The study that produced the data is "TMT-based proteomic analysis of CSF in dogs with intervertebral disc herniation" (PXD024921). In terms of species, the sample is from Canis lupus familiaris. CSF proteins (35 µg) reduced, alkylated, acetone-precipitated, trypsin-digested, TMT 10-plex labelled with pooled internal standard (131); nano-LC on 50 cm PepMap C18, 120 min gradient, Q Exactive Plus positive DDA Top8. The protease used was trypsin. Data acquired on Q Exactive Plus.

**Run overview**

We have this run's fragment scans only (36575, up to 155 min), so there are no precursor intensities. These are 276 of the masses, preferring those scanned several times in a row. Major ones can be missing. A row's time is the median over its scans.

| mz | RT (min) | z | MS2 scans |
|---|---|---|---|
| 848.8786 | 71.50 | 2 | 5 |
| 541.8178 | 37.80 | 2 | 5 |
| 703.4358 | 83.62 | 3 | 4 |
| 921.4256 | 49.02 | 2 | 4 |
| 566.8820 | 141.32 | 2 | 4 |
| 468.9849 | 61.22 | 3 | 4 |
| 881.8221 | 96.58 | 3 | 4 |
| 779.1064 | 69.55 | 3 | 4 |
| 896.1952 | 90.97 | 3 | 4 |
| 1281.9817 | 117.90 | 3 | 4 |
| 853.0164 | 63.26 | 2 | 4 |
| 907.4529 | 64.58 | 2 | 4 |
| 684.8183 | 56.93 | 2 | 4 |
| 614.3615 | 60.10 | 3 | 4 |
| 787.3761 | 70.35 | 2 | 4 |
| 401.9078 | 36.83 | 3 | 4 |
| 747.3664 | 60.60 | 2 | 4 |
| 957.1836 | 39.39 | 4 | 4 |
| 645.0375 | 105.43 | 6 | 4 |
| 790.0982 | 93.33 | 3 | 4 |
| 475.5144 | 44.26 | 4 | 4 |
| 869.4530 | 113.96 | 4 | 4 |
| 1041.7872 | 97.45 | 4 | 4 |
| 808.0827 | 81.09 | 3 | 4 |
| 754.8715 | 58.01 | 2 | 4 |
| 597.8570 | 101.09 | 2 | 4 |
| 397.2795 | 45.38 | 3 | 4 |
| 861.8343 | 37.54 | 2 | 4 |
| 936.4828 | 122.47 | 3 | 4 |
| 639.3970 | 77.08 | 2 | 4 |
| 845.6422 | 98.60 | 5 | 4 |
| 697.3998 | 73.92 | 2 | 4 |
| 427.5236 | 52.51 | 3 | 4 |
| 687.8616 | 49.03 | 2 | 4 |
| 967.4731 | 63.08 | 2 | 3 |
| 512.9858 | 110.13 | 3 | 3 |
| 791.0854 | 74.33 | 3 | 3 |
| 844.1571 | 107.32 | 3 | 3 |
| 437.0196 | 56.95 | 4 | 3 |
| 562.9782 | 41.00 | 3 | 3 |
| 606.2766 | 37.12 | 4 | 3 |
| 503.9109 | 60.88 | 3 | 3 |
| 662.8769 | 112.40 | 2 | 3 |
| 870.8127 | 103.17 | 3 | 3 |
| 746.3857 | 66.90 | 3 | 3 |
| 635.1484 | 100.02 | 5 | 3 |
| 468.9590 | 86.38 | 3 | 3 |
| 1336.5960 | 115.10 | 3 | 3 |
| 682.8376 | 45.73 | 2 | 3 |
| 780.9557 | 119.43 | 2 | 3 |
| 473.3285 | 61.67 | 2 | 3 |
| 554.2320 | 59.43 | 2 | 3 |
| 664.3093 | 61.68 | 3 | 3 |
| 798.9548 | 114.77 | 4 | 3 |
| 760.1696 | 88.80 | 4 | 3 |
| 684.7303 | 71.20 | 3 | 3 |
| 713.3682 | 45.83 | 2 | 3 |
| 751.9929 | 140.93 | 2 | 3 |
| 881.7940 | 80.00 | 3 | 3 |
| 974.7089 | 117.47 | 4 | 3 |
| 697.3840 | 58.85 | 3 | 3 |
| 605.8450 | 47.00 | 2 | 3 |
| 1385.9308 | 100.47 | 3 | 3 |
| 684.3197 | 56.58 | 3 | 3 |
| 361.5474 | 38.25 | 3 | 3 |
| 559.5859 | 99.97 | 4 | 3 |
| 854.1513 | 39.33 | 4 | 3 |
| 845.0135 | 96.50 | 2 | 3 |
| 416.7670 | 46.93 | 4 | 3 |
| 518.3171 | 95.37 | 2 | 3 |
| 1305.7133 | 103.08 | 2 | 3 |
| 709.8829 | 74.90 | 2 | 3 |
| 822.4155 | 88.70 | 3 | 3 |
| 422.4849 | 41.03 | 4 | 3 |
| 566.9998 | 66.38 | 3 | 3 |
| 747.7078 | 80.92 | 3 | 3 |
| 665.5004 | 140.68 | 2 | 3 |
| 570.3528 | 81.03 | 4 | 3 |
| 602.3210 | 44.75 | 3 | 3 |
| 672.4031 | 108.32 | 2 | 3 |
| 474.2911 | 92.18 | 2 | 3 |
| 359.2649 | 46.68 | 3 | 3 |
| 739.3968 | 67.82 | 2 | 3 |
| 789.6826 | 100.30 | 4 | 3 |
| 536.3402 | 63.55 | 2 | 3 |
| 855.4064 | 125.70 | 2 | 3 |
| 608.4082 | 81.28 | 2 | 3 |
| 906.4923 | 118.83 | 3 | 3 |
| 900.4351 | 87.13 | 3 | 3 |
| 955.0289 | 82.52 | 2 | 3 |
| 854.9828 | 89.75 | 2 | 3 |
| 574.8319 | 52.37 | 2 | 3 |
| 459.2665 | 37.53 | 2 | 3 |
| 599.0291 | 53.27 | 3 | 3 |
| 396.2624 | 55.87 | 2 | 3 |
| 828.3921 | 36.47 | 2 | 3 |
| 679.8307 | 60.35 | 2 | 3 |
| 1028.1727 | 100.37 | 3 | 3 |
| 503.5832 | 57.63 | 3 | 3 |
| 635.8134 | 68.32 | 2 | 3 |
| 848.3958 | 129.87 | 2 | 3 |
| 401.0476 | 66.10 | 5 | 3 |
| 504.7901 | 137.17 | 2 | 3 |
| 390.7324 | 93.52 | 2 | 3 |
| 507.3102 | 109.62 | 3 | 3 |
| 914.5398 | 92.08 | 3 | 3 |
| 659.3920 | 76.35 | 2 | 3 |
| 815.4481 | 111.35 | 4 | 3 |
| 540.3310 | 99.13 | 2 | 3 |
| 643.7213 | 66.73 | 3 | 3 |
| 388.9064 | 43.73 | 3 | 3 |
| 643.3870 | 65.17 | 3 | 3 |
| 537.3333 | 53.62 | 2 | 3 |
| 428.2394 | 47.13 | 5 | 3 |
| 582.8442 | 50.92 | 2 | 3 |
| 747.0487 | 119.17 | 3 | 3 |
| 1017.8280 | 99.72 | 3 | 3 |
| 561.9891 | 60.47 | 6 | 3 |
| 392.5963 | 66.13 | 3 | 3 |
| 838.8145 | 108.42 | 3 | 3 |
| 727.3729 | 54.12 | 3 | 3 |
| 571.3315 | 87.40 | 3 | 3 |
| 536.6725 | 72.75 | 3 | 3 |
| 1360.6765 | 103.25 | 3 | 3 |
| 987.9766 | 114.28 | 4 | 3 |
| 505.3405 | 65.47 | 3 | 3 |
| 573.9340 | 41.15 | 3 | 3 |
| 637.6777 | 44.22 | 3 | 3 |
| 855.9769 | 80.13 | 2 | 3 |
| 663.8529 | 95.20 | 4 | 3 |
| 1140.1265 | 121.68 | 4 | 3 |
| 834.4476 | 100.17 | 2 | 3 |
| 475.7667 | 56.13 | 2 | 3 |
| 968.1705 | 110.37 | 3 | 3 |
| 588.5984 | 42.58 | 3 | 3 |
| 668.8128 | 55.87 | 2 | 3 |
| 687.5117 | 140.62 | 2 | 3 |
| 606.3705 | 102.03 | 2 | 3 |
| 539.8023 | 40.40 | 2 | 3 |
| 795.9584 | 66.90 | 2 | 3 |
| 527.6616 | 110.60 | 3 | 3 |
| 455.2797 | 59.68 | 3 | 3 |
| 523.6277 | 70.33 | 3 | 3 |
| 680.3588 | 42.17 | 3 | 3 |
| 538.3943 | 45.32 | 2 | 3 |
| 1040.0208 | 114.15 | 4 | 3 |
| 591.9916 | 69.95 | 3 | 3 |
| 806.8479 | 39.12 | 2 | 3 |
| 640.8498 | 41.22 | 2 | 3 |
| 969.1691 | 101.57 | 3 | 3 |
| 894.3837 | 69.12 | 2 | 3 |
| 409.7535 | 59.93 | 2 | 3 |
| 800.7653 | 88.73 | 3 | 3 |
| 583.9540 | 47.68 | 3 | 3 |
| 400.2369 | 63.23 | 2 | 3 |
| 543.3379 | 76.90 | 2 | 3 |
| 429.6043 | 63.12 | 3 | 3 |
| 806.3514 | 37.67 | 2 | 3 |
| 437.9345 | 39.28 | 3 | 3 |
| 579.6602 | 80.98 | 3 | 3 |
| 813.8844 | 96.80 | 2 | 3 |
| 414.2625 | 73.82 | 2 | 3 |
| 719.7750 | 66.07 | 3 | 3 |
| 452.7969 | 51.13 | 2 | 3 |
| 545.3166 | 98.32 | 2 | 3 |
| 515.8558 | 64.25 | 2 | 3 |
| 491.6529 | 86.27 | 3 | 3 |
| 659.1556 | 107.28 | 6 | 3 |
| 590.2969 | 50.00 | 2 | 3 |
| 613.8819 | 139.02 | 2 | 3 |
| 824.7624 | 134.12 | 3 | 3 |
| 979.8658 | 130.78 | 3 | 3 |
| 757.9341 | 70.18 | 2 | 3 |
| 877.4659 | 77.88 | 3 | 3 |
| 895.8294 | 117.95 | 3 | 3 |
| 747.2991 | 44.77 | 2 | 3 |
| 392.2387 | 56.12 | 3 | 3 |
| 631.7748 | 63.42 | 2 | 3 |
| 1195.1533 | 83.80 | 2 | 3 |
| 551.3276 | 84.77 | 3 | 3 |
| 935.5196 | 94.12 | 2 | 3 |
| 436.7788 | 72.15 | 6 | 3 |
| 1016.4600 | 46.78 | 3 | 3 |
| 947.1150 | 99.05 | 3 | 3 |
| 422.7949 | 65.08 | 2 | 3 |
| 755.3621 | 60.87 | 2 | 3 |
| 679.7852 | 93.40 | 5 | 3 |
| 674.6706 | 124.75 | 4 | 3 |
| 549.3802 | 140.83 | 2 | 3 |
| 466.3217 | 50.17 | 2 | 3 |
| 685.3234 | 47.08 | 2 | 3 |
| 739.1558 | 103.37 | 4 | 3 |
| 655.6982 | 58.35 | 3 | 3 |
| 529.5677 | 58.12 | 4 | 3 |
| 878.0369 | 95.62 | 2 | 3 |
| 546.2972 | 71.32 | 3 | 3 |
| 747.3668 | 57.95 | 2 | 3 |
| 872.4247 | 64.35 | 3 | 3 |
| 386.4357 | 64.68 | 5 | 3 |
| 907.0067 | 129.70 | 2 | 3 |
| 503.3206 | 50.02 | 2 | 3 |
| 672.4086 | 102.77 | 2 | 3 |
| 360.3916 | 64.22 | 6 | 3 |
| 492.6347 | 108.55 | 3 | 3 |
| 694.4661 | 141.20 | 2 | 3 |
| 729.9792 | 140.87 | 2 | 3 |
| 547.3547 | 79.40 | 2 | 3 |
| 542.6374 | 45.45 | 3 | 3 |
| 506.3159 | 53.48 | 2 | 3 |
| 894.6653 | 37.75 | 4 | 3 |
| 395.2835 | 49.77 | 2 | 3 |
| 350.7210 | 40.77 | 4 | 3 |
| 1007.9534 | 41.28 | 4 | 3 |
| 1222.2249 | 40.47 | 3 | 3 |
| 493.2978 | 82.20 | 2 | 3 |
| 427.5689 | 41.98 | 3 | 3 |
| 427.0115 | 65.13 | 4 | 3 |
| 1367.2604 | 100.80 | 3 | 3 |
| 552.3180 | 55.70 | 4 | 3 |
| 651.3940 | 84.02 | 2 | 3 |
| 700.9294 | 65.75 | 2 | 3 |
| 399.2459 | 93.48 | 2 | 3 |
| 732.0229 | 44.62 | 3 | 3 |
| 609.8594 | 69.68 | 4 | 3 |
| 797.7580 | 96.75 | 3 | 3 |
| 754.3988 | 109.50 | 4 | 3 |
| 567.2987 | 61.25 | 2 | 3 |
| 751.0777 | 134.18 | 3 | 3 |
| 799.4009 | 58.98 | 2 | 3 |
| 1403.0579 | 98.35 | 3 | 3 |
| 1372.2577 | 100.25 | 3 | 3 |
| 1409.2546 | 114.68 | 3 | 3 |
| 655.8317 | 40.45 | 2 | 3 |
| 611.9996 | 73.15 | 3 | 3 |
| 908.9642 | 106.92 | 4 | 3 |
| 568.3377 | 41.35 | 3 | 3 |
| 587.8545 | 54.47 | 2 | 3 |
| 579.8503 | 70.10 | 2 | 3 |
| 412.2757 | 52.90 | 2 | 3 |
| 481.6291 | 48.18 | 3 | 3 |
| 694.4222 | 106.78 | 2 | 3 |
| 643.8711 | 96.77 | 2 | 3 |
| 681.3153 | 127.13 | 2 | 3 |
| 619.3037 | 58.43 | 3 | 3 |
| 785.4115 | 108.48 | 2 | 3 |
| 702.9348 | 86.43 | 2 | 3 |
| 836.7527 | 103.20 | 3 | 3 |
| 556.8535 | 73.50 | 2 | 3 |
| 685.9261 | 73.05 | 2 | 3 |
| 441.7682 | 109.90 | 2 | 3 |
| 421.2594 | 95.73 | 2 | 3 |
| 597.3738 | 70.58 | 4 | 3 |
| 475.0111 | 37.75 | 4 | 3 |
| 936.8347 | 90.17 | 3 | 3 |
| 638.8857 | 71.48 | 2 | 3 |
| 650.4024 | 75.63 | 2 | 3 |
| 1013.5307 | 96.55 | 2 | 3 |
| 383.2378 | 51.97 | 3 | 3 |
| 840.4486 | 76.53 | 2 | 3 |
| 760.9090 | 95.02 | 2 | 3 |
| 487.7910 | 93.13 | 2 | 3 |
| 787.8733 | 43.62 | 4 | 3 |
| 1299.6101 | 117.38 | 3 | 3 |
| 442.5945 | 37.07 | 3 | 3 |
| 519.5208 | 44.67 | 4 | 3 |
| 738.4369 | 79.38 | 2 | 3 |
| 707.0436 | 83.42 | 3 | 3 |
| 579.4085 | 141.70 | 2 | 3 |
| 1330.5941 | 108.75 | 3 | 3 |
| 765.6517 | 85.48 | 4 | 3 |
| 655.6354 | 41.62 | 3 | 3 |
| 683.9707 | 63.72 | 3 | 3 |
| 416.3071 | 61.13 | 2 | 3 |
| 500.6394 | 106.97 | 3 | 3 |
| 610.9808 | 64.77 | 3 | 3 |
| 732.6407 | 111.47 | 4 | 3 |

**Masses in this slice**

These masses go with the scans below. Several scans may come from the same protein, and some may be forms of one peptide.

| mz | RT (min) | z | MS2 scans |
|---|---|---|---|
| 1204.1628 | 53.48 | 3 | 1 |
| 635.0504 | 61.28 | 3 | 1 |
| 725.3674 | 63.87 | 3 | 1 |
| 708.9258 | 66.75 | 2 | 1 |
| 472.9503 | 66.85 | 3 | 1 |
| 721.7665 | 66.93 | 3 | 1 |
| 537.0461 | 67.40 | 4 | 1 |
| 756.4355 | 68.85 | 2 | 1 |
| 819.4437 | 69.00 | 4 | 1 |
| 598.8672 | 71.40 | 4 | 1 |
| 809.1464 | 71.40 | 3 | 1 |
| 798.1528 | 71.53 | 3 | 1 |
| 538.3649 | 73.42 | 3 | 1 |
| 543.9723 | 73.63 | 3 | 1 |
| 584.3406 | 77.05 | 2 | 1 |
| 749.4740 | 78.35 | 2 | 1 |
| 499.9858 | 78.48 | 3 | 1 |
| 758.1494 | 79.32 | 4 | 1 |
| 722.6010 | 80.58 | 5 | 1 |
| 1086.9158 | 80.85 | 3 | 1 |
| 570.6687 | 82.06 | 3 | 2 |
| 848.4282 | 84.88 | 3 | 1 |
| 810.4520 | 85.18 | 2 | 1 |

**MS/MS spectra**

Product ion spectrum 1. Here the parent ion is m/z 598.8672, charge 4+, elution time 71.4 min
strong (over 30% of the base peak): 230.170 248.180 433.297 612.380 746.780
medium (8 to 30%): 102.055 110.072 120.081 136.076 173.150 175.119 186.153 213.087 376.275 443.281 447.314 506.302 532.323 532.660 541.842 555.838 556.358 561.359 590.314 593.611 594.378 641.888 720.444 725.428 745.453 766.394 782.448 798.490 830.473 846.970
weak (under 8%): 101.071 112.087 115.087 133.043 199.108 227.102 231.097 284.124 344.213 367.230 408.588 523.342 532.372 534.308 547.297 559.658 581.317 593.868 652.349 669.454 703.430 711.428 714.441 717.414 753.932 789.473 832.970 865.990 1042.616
Putative IDs:
* (tmt)-NVLLEGVRPSRPEALVGK(tmt) 0.99
Protein: a variant or close relative of Complement C3 (C3, A0A8C0NYP3)
Annotated peaks: 102.055 = imm E; 112.087 = imm R-NH3; 230.170 = whole tag; 344.213 = b1; 376.275 = y1; 433.297 = y2; 443.281 = b2; 532.323 = y13^3+; 532.660 = y13^3+ M+1; 559.658 = b13^3+; 641.888 = y10^2+; 669.454 = b4; 711.428 = y11-NH3^2+; 789.473 = y13-NH3^2+; 798.490 = b5; 830.473 = b13-NH3^2+; 865.990 = b14-NH3^2+

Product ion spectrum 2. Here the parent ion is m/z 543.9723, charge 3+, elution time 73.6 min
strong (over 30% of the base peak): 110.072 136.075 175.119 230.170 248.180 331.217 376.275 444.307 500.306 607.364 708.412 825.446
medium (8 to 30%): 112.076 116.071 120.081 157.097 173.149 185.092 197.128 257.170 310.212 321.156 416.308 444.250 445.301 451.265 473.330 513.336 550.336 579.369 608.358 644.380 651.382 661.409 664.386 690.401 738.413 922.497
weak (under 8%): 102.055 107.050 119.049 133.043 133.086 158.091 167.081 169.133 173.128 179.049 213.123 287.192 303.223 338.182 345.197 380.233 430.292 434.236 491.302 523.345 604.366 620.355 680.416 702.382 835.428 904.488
Putative IDs:
* (tmt)-TIYTPSSTVLYR 0.99
Protein: Complement C3 (C3, A0A8C0NYP3)
Annotated peaks: 136.075 = imm Y; 157.097 = int PS-CO; 158.091 = y1-NH3; 167.081 = int PS-H2O; 175.119 = y1; 185.092 = int PS; 230.170 = whole tag; 303.223 = a1; 321.156 = y2-NH3; 331.217 = b1; 338.182 = y2; 416.308 = a2; 434.236 = y3-NH3; 451.265 = y3; 550.336 = y4; 579.369 = a3; 607.364 = b3; 651.382 = y5; 680.416 = a4; 690.401 = b4-H2O; 708.412 = b4; 738.413 = y6; 825.446 = y7; 904.488 = y8-H2O; 922.497 = y8

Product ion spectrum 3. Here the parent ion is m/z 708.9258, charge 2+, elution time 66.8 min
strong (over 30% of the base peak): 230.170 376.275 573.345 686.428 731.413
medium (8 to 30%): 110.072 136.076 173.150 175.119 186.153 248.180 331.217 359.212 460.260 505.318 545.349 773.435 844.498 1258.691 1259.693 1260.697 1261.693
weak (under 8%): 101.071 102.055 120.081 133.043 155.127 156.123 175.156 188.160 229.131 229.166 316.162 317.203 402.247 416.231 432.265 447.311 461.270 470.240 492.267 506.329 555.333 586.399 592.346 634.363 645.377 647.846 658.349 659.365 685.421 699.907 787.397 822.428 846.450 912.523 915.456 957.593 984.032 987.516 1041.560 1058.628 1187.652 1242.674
Putative IDs:
* (tmt)-ETILPEEK(tmt) 0.90
Protein: Mimecan (OGN, A0A8P0S8G7)
Annotated peaks: 102.055 = imm E; 230.170 = whole tag; 331.217 = a1; 359.212 = b1; 376.275 = y1; 432.265 = a2; 460.260 = b2; 505.318 = y2; 545.349 = a3; 555.333 = b3-H2O; 573.345 = b3; 634.363 = y3; 686.428 = b4; 731.413 = y4; 844.498 = y5; 912.523 = b6; 1041.560 = b7; 1058.628 = y7
Looks chimeric with: (tmt)-SLSQQIENIR (2+), giving 175.119 = y1; 402.247 = y3; 645.377 = b4; 773.435 = b5; 987.516 = y8

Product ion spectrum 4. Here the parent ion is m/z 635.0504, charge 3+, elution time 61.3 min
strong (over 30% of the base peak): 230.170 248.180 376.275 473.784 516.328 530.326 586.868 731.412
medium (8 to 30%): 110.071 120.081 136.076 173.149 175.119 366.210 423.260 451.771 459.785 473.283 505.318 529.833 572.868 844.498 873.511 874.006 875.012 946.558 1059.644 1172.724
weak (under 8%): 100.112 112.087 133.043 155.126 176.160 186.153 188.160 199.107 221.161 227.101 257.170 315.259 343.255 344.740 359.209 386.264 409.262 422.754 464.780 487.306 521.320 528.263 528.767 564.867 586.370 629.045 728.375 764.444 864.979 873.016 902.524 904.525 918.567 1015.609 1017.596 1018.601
Against scan 3, this peptide measures about 486.29 Da heavier. The peaks in common include that scan's b1, y1, y2, y4 and y5. Moved by the same mass: that scan's b2 to 946.558 (b4 here), b3 to 1059.644 (b5 here), b4 to 1172.724 (b6 here).
Putative IDs:
* (tmt)-EK(tmt)ETILPEEK(tmt) 0.99
Protein: Mimecan (OGN, A0A8P0S8G7)
Annotated peaks: 199.107 = int PE-CO; 227.101 = int PE; 230.170 = whole tag; 359.209 = b1; 366.210 = y4^2+; 376.275 = y1; 422.754 = y5^2+; 423.260 = b3^2+; 464.780 = b4-H2O^2+; 473.784 = b4^2+; 487.306 = y2-H2O; 505.318 = y2; 521.320 = b5-H2O^2+; 530.326 = b5^2+; 586.868 = b6^2+; 629.045 = prec-H2O^3+; 731.412 = y4; 764.444 = b9^2+; 844.498 = y5; 918.567 = a4; 946.558 = b4; 1059.644 = b5; 1172.724 = b6

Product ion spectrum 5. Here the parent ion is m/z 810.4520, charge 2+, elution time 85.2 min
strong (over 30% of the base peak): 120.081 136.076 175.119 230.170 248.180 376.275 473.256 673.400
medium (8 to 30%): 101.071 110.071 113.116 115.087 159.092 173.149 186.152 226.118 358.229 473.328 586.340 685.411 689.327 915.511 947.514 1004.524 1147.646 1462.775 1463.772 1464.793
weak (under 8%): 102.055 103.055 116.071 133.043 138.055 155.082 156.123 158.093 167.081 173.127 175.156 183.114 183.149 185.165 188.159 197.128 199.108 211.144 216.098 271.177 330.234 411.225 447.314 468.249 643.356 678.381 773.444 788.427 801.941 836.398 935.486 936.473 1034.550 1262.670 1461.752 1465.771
Putative IDs:
* (tmt)-QDIVFDGISQIR 0.99
Protein: 72 kDa type IV collagenase (A0A8C0S3U9)
Annotated peaks: 101.071 = imm Q; 120.081 = imm F; 158.093 = y1-NH3; 175.119 = y1; 230.170 = whole tag; 271.177 = y2-NH3; 330.234 = a1; 358.229 = b1; 468.249 = y8^2+; 473.256 = b2; 586.340 = b3; 673.400 = y6; 685.411 = b4; 788.427 = y7; 801.941 = prec-NH3^2+; 935.486 = y8; 1004.524 = b7; 1147.646 = y10; 1262.670 = y11

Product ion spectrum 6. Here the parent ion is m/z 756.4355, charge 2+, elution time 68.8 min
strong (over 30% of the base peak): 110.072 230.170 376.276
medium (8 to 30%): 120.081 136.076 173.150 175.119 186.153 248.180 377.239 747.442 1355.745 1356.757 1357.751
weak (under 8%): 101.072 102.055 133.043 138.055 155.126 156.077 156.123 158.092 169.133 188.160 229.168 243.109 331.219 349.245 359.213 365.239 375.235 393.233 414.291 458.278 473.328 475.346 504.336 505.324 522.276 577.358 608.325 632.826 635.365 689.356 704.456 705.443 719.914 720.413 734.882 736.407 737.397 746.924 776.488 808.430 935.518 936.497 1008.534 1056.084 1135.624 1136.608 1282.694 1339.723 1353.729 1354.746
Putative IDs:
* (tmt)-YELTAETVK(tmt) 0.90
Protein: Myocilin (MYOC, Q2PT31)
Annotated peaks: 102.055 = imm E; 136.076 = imm Y; 230.170 = whole tag; 365.239 = a1; 376.276 = y1; 393.233 = b1; 475.346 = y2; 522.276 = b2; 635.365 = b3; 705.443 = y4; 736.407 = b4; 747.442 = prec-H2O^2+; 936.497 = b6; 1136.608 = b8

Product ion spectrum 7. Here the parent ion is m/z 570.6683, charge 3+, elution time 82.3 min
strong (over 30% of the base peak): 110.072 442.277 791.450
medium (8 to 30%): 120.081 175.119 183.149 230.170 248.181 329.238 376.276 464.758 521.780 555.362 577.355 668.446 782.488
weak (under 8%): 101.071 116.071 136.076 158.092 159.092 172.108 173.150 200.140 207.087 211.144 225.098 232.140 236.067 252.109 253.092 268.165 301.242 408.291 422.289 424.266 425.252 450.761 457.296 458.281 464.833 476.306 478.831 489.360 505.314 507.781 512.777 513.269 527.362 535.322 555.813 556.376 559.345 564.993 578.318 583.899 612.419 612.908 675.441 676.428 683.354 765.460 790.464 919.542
Putative IDs:
* (tmt)-VFTVDHNLLPIGR 0.99
Protein: Complement C3 (C3, A0A8C0NYP3)
Annotated peaks: 110.072 = imm H; 120.081 = imm F; 158.092 = y1-NH3; 175.119 = y1; 183.149 = int LP-CO; 211.144 = int LP; 225.098 = int DH-CO; 230.170 = whole tag; 232.140 = y2; 252.109 = int HN; 253.092 = int DH; 268.165 = int PIG; 301.242 = a1; 329.238 = b1; 424.266 = y4-H2O; 425.252 = y4-NH3; 442.277 = y4; 464.758 = b6^2+; 476.306 = b2; 512.777 = b7-H2O^2+; 513.269 = b7-NH3^2+; 521.780 = b7^2+; 555.362 = y5; 559.345 = b3-H2O; 564.993 = prec-NH3^3+; 577.355 = b3; 578.318 = b8^2+; 668.446 = y6; 676.428 = b4; 765.460 = y7-NH3; 782.488 = y7; 791.450 = b5; 919.542 = y8

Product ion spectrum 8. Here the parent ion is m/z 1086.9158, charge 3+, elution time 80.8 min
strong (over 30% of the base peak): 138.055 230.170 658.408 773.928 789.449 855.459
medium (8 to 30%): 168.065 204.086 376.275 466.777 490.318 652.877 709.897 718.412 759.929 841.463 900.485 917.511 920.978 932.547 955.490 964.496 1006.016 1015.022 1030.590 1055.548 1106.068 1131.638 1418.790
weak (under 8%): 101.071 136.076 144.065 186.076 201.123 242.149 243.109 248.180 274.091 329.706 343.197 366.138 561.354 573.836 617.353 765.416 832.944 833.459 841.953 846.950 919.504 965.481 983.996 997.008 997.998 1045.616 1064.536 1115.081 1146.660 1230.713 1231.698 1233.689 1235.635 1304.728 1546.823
Putative IDs:
* (tmt)-EK(tmt)TDLTSANQYMSTVTIQMPANK(tmt) 0.99
Protein: Complement C3 (C3, A0A8C0NYP3)
Annotated peaks: 101.071 = imm Q; 136.076 = imm Y; 201.123 = int TV; 230.170 = whole tag; 242.149 = int IQ; 243.109 = int NQ; 329.706 = y4^2+; 343.197 = int TIQ; 376.275 = y1; 466.777 = b4^2+; 490.318 = y2; 561.354 = y3; 573.836 = b6^2+; 617.353 = b7^2+; 652.877 = b8^2+; 658.408 = y4; 709.897 = b9^2+; 765.416 = b10-NH3^2+; 773.928 = b10^2+; 789.449 = y5; 846.950 = b11-NH3^2+; 855.459 = b11^2+; 900.485 = y6-NH3; 917.511 = y6; 920.978 = b12^2+; 932.547 = b4; 955.490 = b13-H2O^2+; 964.496 = b13^2+; 1006.016 = b14-H2O^2+; 1015.022 = b14^2+; 1030.590 = y7; 1045.616 = b5; 1055.548 = b15-H2O^2+; 1064.536 = b15^2+; 1106.068 = b16-H2O^2+; 1115.081 = b16^2+; 1131.638 = y8; 1146.660 = b6; 1230.713 = y9; 1233.689 = b7; 1235.635 = b18^2+; 1304.728 = b8; 1418.790 = b9; 1546.823 = b10

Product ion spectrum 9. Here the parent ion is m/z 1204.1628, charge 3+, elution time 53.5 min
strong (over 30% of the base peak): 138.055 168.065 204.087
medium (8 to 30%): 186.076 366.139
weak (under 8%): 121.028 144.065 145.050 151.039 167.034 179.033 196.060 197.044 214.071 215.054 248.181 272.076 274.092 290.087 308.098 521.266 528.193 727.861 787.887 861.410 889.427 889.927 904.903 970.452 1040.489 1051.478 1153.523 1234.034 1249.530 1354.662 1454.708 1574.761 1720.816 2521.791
Putative IDs: not identified

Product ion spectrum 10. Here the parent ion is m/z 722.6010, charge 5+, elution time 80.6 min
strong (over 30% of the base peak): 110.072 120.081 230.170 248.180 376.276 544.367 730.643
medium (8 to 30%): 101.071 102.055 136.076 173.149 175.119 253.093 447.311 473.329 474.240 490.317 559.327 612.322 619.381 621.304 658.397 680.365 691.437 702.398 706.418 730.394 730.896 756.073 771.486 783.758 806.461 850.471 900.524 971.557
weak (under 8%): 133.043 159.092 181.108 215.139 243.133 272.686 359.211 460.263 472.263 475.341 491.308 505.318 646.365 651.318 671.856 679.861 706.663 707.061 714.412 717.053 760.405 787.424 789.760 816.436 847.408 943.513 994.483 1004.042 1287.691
Putative IDs:
* (tmt)-ETVVLEAHDLK(tmt)ENTEVTVTVHDFPAK(tmt) 0.99
Protein: Complement C3 (C3, A0A8C0NYP3)
Annotated peaks: 102.055 = imm E; 110.072 = imm H; 120.081 = imm F; 215.139 = int LE-CO; 230.170 = whole tag; 243.133 = int LE; 253.093 = int HD; 272.686 = y3^2+; 359.211 = b1; 376.276 = y1; 447.311 = y2; 460.263 = b2; 472.263 = y6^2+; 544.367 = y3; 559.327 = b3; 612.322 = b9^2+; 646.365 = b13^3+; 658.397 = b4; 691.437 = y4; 702.398 = int K(tmt)ENT; 756.073 = b16^3+; 771.486 = b5; 789.760 = b17^3+; 806.461 = y5; 900.524 = b6; 943.513 = y6; 971.557 = b7

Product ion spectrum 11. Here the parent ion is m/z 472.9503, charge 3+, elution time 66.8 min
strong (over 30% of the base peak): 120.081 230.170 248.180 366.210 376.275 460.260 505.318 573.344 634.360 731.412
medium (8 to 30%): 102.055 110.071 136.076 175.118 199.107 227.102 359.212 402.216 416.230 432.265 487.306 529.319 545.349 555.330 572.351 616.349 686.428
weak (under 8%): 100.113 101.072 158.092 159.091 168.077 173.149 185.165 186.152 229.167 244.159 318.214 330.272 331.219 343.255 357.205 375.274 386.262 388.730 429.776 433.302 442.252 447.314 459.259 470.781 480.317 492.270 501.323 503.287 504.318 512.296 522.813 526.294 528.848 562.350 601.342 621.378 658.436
The same neutral mass as scan 3, at another charge and at about the same time. The peaks in common include scan 3's b1, b2, b3, b4, y1, y2, y3 and y4.
Putative IDs:
* (tmt)-ETILPEEK(tmt) 0.99
Protein: Mimecan (OGN, A0A8P0S8G7)
Annotated peaks: 102.055 = imm E; 199.107 = int PE-CO; 227.102 = int PE; 230.170 = whole tag; 244.159 = y2-H2O^2+; 331.219 = a1; 357.205 = y4-H2O^2+; 359.212 = b1; 366.210 = y4^2+; 376.275 = y1; 432.265 = a2; 442.252 = b2-H2O; 460.260 = b2; 470.781 = y6-NH3^2+; 487.306 = y2-H2O; 505.318 = y2; 545.349 = a3; 555.330 = b3-H2O; 573.344 = b3; 616.349 = y3-H2O; 634.360 = y3; 658.436 = a4; 686.428 = b4; 731.412 = y4

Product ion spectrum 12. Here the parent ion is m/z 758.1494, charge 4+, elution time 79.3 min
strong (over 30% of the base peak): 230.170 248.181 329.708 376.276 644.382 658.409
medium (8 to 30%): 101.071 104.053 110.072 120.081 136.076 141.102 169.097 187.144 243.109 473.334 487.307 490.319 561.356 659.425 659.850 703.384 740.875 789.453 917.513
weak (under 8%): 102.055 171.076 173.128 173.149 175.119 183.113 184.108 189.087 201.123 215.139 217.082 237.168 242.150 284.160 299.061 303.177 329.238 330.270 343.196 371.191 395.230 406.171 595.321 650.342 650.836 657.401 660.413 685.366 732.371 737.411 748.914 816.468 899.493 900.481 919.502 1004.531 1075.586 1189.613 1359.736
Compared with scan 8, the neutral mass is about 229.16 Da lighter. Shared peaks include scan 8's y1, y2, y3, y4, y4^2+ and y5. Shifted by that mass: that scan's b4 to 703.384, b5 to 816.468, b6 to 917.513, b8 to 1075.586, b9 to 1189.613.
Putative IDs:
* EK(tmt)TDLTSANQYMSTVTIQMPANK(tmt) 0.99
Protein: Complement C3 (C3, A0A8C0NYP3)
Annotated peaks: 101.071 = imm Q; 102.055 = a1; 104.053 = imm M; 136.076 = imm Y; 141.102 = int PA-CO; 169.097 = int PA; 171.076 = int TS-H2O; 173.128 = int TV-CO; 183.113 = int TV-H2O; 187.144 = int LT-CO; 189.087 = int TS; 201.123 = int TV; 215.139 = int LT; 217.082 = int TD; 230.170 = whole tag; 242.150 = int IQ; 243.109 = int NQ; 329.708 = y4^2+; 343.196 = int TIQ; 376.276 = y1; 395.230 = y5^2+; 406.171 = int NQY; 487.307 = b2; 490.319 = y2; 561.356 = y3; 595.321 = b9^2+; 650.342 = b10-H2O^2+; 650.836 = b10-NH3^2+; 658.409 = y4; 685.366 = b4-H2O; 703.384 = b4; 732.371 = b11-NH3^2+; 740.875 = b11^2+; 789.453 = y5; 816.468 = b5; 899.493 = b6-H2O; 900.481 = b6-NH3; 917.513 = b6; 1075.586 = b8; 1189.613 = b9

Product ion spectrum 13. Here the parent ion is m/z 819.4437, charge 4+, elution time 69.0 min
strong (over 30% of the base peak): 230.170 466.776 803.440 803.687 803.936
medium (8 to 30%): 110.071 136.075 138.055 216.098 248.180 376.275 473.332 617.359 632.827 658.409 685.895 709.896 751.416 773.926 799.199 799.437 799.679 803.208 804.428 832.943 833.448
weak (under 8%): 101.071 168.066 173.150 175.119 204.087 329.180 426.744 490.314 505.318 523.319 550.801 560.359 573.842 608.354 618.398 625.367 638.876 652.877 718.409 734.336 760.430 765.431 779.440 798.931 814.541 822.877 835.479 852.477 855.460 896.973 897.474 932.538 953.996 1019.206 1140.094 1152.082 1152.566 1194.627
Relative to scan 8, the neutral mass is about 16.02 Da heavier. Recurring here: scan 8's b7^2+, b8^2+, b9^2+, b10^2+, b11^2+, y1, y2 and y4.
Putative IDs:
* (tmt)-EK(tmt)TDLTSANQYMSTVTIQM(ox)PANK(tmt) 0.90
Protein: Complement C3 (C3, A0A8C0NYP3)
Annotated peaks: 101.071 = imm Q; 136.075 = imm Y; 230.170 = whole tag; 376.275 = y1; 466.776 = b4^2+; 490.314 = y2; 523.319 = b5^2+; 573.842 = b6^2+; 608.354 = b7-H2O^2+; 617.359 = b7^2+; 652.877 = b8^2+; 658.409 = y4; 709.896 = b9^2+; 773.926 = b10^2+; 803.440 = prec-CH4SO^4+; 803.687 = prec-CH4SO^4+ M+1; 803.936 = prec-CH4SO^4+ M+2; 855.460 = b11^2+; 932.538 = b4

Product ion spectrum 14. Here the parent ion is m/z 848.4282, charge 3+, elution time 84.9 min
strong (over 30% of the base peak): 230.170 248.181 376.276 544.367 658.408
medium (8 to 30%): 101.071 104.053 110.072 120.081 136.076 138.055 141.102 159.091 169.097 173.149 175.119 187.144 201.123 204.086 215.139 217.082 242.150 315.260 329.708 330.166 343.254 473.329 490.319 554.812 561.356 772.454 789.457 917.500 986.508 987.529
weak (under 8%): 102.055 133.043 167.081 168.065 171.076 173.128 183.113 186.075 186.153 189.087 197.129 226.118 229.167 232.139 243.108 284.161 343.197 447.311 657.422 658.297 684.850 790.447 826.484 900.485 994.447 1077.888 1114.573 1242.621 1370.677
Against scan 12, this peptide measures about 486.31 Da lighter. The peaks in common include that scan's y1, y2, y3, y4 and y4^2+. Moved by the same mass: scan 12's b4 to 217.082 (b2 here), b5 to 330.166 (b3 here).
Putative IDs:
* TDLTSANQYMSTVTIQMPANK(tmt) 0.90
Protein: Complement C3 (C3, A0A8C0NYP3)
Annotated peaks: 101.071 = imm Q; 104.053 = imm M; 136.076 = imm Y; 189.087 = a2; 217.082 = b2; 230.170 = whole tag; 329.708 = y4^2+; 330.166 = b3; 343.197 = int TIQ; 376.276 = y1; 490.319 = y2; 561.356 = y3; 658.408 = y4; 900.485 = y6-NH3; 917.500 = y6; 994.447 = b9

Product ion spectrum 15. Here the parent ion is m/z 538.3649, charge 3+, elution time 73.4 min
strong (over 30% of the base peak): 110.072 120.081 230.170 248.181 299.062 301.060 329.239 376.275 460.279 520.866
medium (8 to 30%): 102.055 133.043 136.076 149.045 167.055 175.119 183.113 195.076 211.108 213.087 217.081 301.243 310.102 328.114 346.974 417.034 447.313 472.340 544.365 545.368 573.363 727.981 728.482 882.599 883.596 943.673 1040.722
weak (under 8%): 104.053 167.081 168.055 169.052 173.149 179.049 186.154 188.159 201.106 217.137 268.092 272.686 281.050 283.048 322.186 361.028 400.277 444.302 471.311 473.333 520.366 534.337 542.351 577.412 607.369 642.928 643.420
Putative IDs:
* (tmt)-VMLPPLK(tmt)K(tmt) 0.99
Protein: Mimecan (OGN, A0A8P0S8G7)
Annotated peaks: 104.053 = imm M; 230.170 = whole tag; 301.243 = a1; 329.239 = b1; 376.275 = y1; 460.279 = b2; 472.340 = y4^2+; 520.866 = y5^2+; 545.368 = a3; 573.363 = b3; 577.412 = y6^2+; 642.928 = y7^2+; 943.673 = y4; 1040.722 = y5

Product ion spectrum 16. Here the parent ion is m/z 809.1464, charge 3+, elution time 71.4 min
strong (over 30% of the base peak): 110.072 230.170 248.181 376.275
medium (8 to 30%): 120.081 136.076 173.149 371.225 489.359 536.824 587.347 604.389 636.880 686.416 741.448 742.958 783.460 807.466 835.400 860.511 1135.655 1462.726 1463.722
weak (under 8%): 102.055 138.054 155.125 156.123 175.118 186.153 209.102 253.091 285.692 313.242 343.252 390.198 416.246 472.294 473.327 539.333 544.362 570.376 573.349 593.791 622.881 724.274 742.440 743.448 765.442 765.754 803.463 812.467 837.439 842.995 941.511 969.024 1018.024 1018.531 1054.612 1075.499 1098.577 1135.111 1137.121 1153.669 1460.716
Putative IDs:
* (tmt)-LENK(tmt)ETVVLEAHDLK(tmt) 0.99
Protein: Complement C3 (C3, A0A8C0NYP3)
Annotated peaks: 102.055 = imm E; 110.072 = imm H; 209.102 = int AH; 230.170 = whole tag; 253.091 = int HD; 343.252 = b1; 371.225 = y4^2+; 376.275 = y1; 472.294 = b2; 489.359 = y2; 536.824 = b5^2+; 587.347 = b6^2+; 604.389 = y3; 636.880 = b7^2+; 686.416 = b8^2+; 741.448 = y4; 742.958 = b9^2+; 803.463 = prec-NH3^3+; 807.466 = b10^2+; 812.467 = y5; 842.995 = b11^2+; 941.511 = y6; 969.024 = b13^2+; 1054.612 = y7; 1135.655 = y8-H2O; 1153.669 = y8

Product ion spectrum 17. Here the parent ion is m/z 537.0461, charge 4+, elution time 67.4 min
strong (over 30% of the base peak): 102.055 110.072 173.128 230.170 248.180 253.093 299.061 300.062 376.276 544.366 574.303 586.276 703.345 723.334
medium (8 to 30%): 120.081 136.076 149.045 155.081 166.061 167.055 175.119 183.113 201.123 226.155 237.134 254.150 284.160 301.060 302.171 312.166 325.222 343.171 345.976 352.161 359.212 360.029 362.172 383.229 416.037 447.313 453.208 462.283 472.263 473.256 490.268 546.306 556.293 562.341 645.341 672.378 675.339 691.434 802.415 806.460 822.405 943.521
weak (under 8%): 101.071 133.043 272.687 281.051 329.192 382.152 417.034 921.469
Relative to scan 10, the neutral mass is about 1463.81 Da lighter. Recurring here: scan 10's y1, y2, y3, y3^2+, y4, y5, y6 and y6^2+.
Putative IDs:
* (tmt)-ENTEVTVTVHDFPAK(tmt) 0.99
Protein: Complement C3 (C3, A0A8C0NYP3)
Annotated peaks: 102.055 = imm E; 110.072 = imm H; 120.081 = imm F; 230.170 = whole tag; 272.687 = y3^2+; 284.160 = int TVT-H2O; 302.171 = int TVT; 352.161 = int VHD; 359.212 = b1; 376.276 = y1; 447.313 = y2; 453.208 = int TVHD; 472.263 = y6^2+; 473.256 = b2; 544.366 = y3; 546.306 = a3; 556.293 = b3-H2O; 574.303 = b3; 672.378 = y10^2+; 691.434 = y4; 703.345 = b4; 802.415 = b5; 806.460 = y5; 943.521 = y6

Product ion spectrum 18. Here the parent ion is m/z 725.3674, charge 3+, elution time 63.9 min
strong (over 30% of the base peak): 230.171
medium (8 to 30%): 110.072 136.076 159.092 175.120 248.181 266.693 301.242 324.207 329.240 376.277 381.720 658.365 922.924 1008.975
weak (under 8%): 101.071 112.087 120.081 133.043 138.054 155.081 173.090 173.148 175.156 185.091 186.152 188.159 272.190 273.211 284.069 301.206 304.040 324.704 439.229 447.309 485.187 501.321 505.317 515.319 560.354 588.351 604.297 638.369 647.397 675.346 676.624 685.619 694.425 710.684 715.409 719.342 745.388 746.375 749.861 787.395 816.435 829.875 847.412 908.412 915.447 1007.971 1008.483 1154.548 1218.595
Putative IDs:
* (tmt)-VWC(cam)ATTANYDDDRK(tmt) via the M+1 peak 0.99
Protein: 72 kDa type IV collagenase (A0A8C0S3U9)
Annotated peaks: 112.087 = imm R-NH3; 133.043 = imm C(cam); 136.076 = imm Y; 159.092 = imm W; 230.171 = whole tag; 266.693 = y2^2+; 301.242 = a1; 324.207 = y3^2+; 329.240 = b1; 376.277 = y1; 381.720 = y4^2+; 439.229 = y5^2+; 515.319 = b2; 604.297 = y8-H2O^2+; 647.397 = y3; 675.346 = b3; 719.342 = prec-NH3^3+; 746.375 = b4; 749.861 = y11^2+; 829.875 = y12^2+; 922.924 = y13^2+; 1154.548 = y7

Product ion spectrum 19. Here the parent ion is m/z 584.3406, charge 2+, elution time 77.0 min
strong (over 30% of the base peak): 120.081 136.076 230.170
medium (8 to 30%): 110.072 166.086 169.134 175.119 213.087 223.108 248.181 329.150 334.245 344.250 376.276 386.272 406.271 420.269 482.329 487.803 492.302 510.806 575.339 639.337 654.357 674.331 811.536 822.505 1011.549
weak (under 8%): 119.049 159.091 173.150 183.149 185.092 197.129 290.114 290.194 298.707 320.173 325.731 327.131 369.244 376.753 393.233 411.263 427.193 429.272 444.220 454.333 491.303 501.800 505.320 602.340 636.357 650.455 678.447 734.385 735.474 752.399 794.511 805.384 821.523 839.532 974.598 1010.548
Putative IDs:
* (tmt)-RLPVGSYF 0.95
Protein: Mimecan (OGN, A0A8P0S8G7)
Annotated peaks: 120.081 = imm F; 136.076 = imm Y; 166.086 = y1; 230.170 = whole tag; 329.150 = y2; 376.753 = b5^2+; 386.272 = b1; 411.263 = b6-H2O^2+; 420.269 = b6^2+; 482.329 = b2-NH3; 501.800 = b7^2+; 575.339 = prec-H2O^2+; 678.447 = b4-NH3; 735.474 = b5-NH3; 811.536 = a6; 821.523 = b6-H2O; 822.505 = b6-NH3; 839.532 = b6

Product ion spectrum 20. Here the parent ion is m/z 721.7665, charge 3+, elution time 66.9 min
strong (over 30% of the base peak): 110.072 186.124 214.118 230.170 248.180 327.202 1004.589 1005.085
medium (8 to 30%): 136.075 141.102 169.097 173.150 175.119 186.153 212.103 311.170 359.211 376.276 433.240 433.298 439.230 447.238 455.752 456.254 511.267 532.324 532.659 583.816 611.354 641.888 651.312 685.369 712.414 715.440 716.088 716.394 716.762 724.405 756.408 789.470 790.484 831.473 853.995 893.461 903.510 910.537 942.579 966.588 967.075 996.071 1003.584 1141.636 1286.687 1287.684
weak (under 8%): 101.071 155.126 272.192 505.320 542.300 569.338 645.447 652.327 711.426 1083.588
Relative to scan 1, the neutral mass is about 229.16 Da lighter. The peaks in common include that scan's y1, y2 and y10^2+. Shifted by that mass: scan 1's b2 to 214.118.
Putative IDs:
* NVLLEGVRPSRPEALVGK(tmt) 0.99
Protein: a variant or close relative of Complement C3 (C3, A0A8C0NYP3)
Annotated peaks: 186.124 = a2; 214.118 = b2; 230.170 = whole tag; 327.202 = b3; 376.276 = y1; 433.298 = y2; 611.354 = b11^2+; 641.888 = y10^2+; 645.447 = y4; 711.426 = y11-NH3^2+; 716.088 = prec-NH3^3+; 724.405 = b13^2+; 789.470 = y13-NH3^2+; 853.995 = y14-NH3^2+; 910.537 = y15-NH3^2+; 942.579 = y7; 966.588 = y16-H2O^2+; 967.075 = y16-NH3^2+

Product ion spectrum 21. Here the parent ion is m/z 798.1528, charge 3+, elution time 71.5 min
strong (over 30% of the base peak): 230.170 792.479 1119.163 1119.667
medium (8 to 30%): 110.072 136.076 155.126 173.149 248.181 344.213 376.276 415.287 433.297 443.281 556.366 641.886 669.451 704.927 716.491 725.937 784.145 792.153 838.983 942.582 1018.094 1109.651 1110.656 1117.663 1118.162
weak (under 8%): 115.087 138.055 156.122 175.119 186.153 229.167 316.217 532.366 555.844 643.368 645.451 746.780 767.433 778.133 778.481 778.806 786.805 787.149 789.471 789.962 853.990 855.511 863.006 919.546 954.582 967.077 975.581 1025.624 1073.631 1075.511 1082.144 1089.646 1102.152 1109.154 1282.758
Same neutral mass as scan 1, in a different charge state and at about the same time. The peaks in common include scan 1's b1, b2, b4, y1, y2 and y10^2+.
Putative IDs:
* (tmt)-NVLLEGVRPSRPEALVGK(tmt) 0.99
Protein: a variant or close relative of Complement C3 (C3, A0A8C0NYP3)
Annotated peaks: 230.170 = whole tag; 316.217 = a1; 344.213 = b1; 376.276 = y1; 415.287 = a2; 433.297 = y2; 443.281 = b2; 532.366 = y3; 555.844 = b8^2+; 556.366 = b3; 641.886 = y10^2+; 645.451 = y4; 669.451 = b4; 716.491 = y5; 725.937 = b11^2+; 789.471 = y13-NH3^2+; 792.153 = prec-H2O^3+; 792.479 = prec-NH3^3+; 838.983 = b13^2+; 853.990 = y14-NH3^2+; 855.511 = b6; 942.582 = y7; 954.582 = b7; 967.077 = y16-NH3^2+; 975.581 = y16^2+; 1282.758 = y10

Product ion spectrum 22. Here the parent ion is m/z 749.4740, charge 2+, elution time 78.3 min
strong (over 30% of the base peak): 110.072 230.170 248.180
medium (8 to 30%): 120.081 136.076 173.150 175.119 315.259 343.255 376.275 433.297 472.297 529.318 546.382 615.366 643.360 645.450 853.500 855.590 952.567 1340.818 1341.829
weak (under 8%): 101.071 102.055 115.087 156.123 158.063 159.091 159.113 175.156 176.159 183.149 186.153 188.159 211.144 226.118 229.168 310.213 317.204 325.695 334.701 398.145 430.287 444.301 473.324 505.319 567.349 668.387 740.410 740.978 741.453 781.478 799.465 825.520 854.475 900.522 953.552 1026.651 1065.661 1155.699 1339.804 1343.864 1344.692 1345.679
Putative IDs:
* (tmt)-LEGNPIVLGK(tmt) 0.99
Protein: Mimecan (OGN, A0A8P0S8G7)
Annotated peaks: 102.055 = imm E; 230.170 = whole tag; 310.213 = int PIV; 315.259 = a1; 343.255 = b1; 376.275 = y1; 433.297 = y2; 444.301 = a2; 472.297 = b2; 505.319 = y8-NH3^2+; 529.318 = b3; 546.382 = y3; 615.366 = a4; 643.360 = b4; 645.450 = y4; 740.410 = b5; 853.500 = b6; 855.590 = y6; 952.567 = b7; 1026.651 = y8; 1155.699 = y9

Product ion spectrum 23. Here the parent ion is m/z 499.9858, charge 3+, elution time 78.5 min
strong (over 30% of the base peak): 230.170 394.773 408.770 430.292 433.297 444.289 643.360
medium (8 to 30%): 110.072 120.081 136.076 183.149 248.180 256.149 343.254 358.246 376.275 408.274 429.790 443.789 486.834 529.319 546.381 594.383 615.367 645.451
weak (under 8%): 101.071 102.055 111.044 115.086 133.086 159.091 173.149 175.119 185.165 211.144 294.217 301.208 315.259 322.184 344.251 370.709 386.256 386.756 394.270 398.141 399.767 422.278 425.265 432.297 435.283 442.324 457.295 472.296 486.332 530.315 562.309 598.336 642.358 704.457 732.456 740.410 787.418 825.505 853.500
Same neutral mass as scan 22, in a different charge state and at about the same time. Recurring here: that scan's b3, b4, b5, b6, y1, y2, y3 and y4.
Putative IDs:
* (tmt)-LEGNPIVLGK(tmt) 0.99
Protein: Mimecan (OGN, A0A8P0S8G7)
Annotated peaks: 102.055 = imm E; 230.170 = whole tag; 315.259 = a1; 343.254 = b1; 376.275 = y1; 433.297 = y2; 472.296 = b2; 529.319 = b3; 546.381 = y3; 615.367 = a4; 643.360 = b4; 645.451 = y4; 740.410 = b5; 825.505 = a6; 853.500 = b6

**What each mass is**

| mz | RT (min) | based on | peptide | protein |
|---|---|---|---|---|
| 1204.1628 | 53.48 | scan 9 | unlabelled | - |
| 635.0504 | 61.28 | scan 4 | (tmt)-EK(tmt)ETILPEEK(tmt) | OGN |
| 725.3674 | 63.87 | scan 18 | (tmt)-VWC(cam)ATTANYDDDRK(tmt) via the M+1 peak | 72 kDa type IV collagenase (A0A8C0S3U9) |
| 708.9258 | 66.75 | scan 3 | (tmt)-ETILPEEK(tmt) | OGN |
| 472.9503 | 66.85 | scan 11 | (tmt)-ETILPEEK(tmt) | OGN |
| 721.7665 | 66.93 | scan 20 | NVLLEGVRPSRPEALVGK(tmt) | a variant or close relative of Complement C3 (A0A8C0NYP3) |
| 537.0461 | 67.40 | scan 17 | (tmt)-ENTEVTVTVHDFPAK(tmt) | Complement C3 (A0A8C0NYP3) |
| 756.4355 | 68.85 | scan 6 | (tmt)-YELTAETVK(tmt) | MYOC |
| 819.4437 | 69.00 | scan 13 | (tmt)-EK(tmt)TDLTSANQYMSTVTIQM(ox)PANK(tmt) | Complement C3 (A0A8C0NYP3) |
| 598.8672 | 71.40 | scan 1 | (tmt)-NVLLEGVRPSRPEALVGK(tmt) | a variant or close relative of Complement C3 (A0A8C0NYP3) |
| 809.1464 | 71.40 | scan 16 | (tmt)-LENK(tmt)ETVVLEAHDLK(tmt) | Complement C3 (A0A8C0NYP3) |
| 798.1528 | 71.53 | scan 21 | (tmt)-NVLLEGVRPSRPEALVGK(tmt) | a variant or close relative of Complement C3 (A0A8C0NYP3) |
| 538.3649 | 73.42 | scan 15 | (tmt)-VMLPPLK(tmt)K(tmt) | OGN |
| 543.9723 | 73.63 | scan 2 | (tmt)-TIYTPSSTVLYR | Complement C3 (A0A8C0NYP3) |
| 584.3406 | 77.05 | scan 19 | (tmt)-RLPVGSYF | OGN |
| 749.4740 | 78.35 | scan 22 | (tmt)-LEGNPIVLGK(tmt) | OGN |
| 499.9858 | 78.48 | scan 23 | (tmt)-LEGNPIVLGK(tmt) | OGN |
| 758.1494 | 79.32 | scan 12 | EK(tmt)TDLTSANQYMSTVTIQMPANK(tmt) | Complement C3 (A0A8C0NYP3) |
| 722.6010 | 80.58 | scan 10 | (tmt)-ETVVLEAHDLK(tmt)ENTEVTVTVHDFPAK(tmt) | Complement C3 (A0A8C0NYP3) |
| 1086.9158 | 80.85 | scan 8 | (tmt)-EK(tmt)TDLTSANQYMSTVTIQMPANK(tmt) | Complement C3 (A0A8C0NYP3) |
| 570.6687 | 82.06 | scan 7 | (tmt)-VFTVDHNLLPIGR | Complement C3 (A0A8C0NYP3) |
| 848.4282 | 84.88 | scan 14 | TDLTSANQYMSTVTIQMPANK(tmt) | Complement C3 (A0A8C0NYP3) |
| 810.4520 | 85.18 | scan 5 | (tmt)-QDIVFDGISQIR | 72 kDa type IV collagenase (A0A8C0S3U9) |

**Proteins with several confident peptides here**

- Scans 1, 2, 7, 8, 10, 12, 13, 14, 16, 17, 20 and 21: 8 peptides of Complement C3 (C3, A0A8C0NYP3) or of its close relatives.
- Scans 3, 4, 11, 15, 19, 22 and 23: 5 peptides of Mimecan (OGN, A0A8P0S8G7). These scans cover residues 123-132, 142-149, 335-344 and 354-361 of its 361 residues.
- Scans 5 and 18: 2 peptides of 72 kDa type IV collagenase (A0A8C0S3U9). These scans cover residues 658-671 and 756-767 of its 945 residues.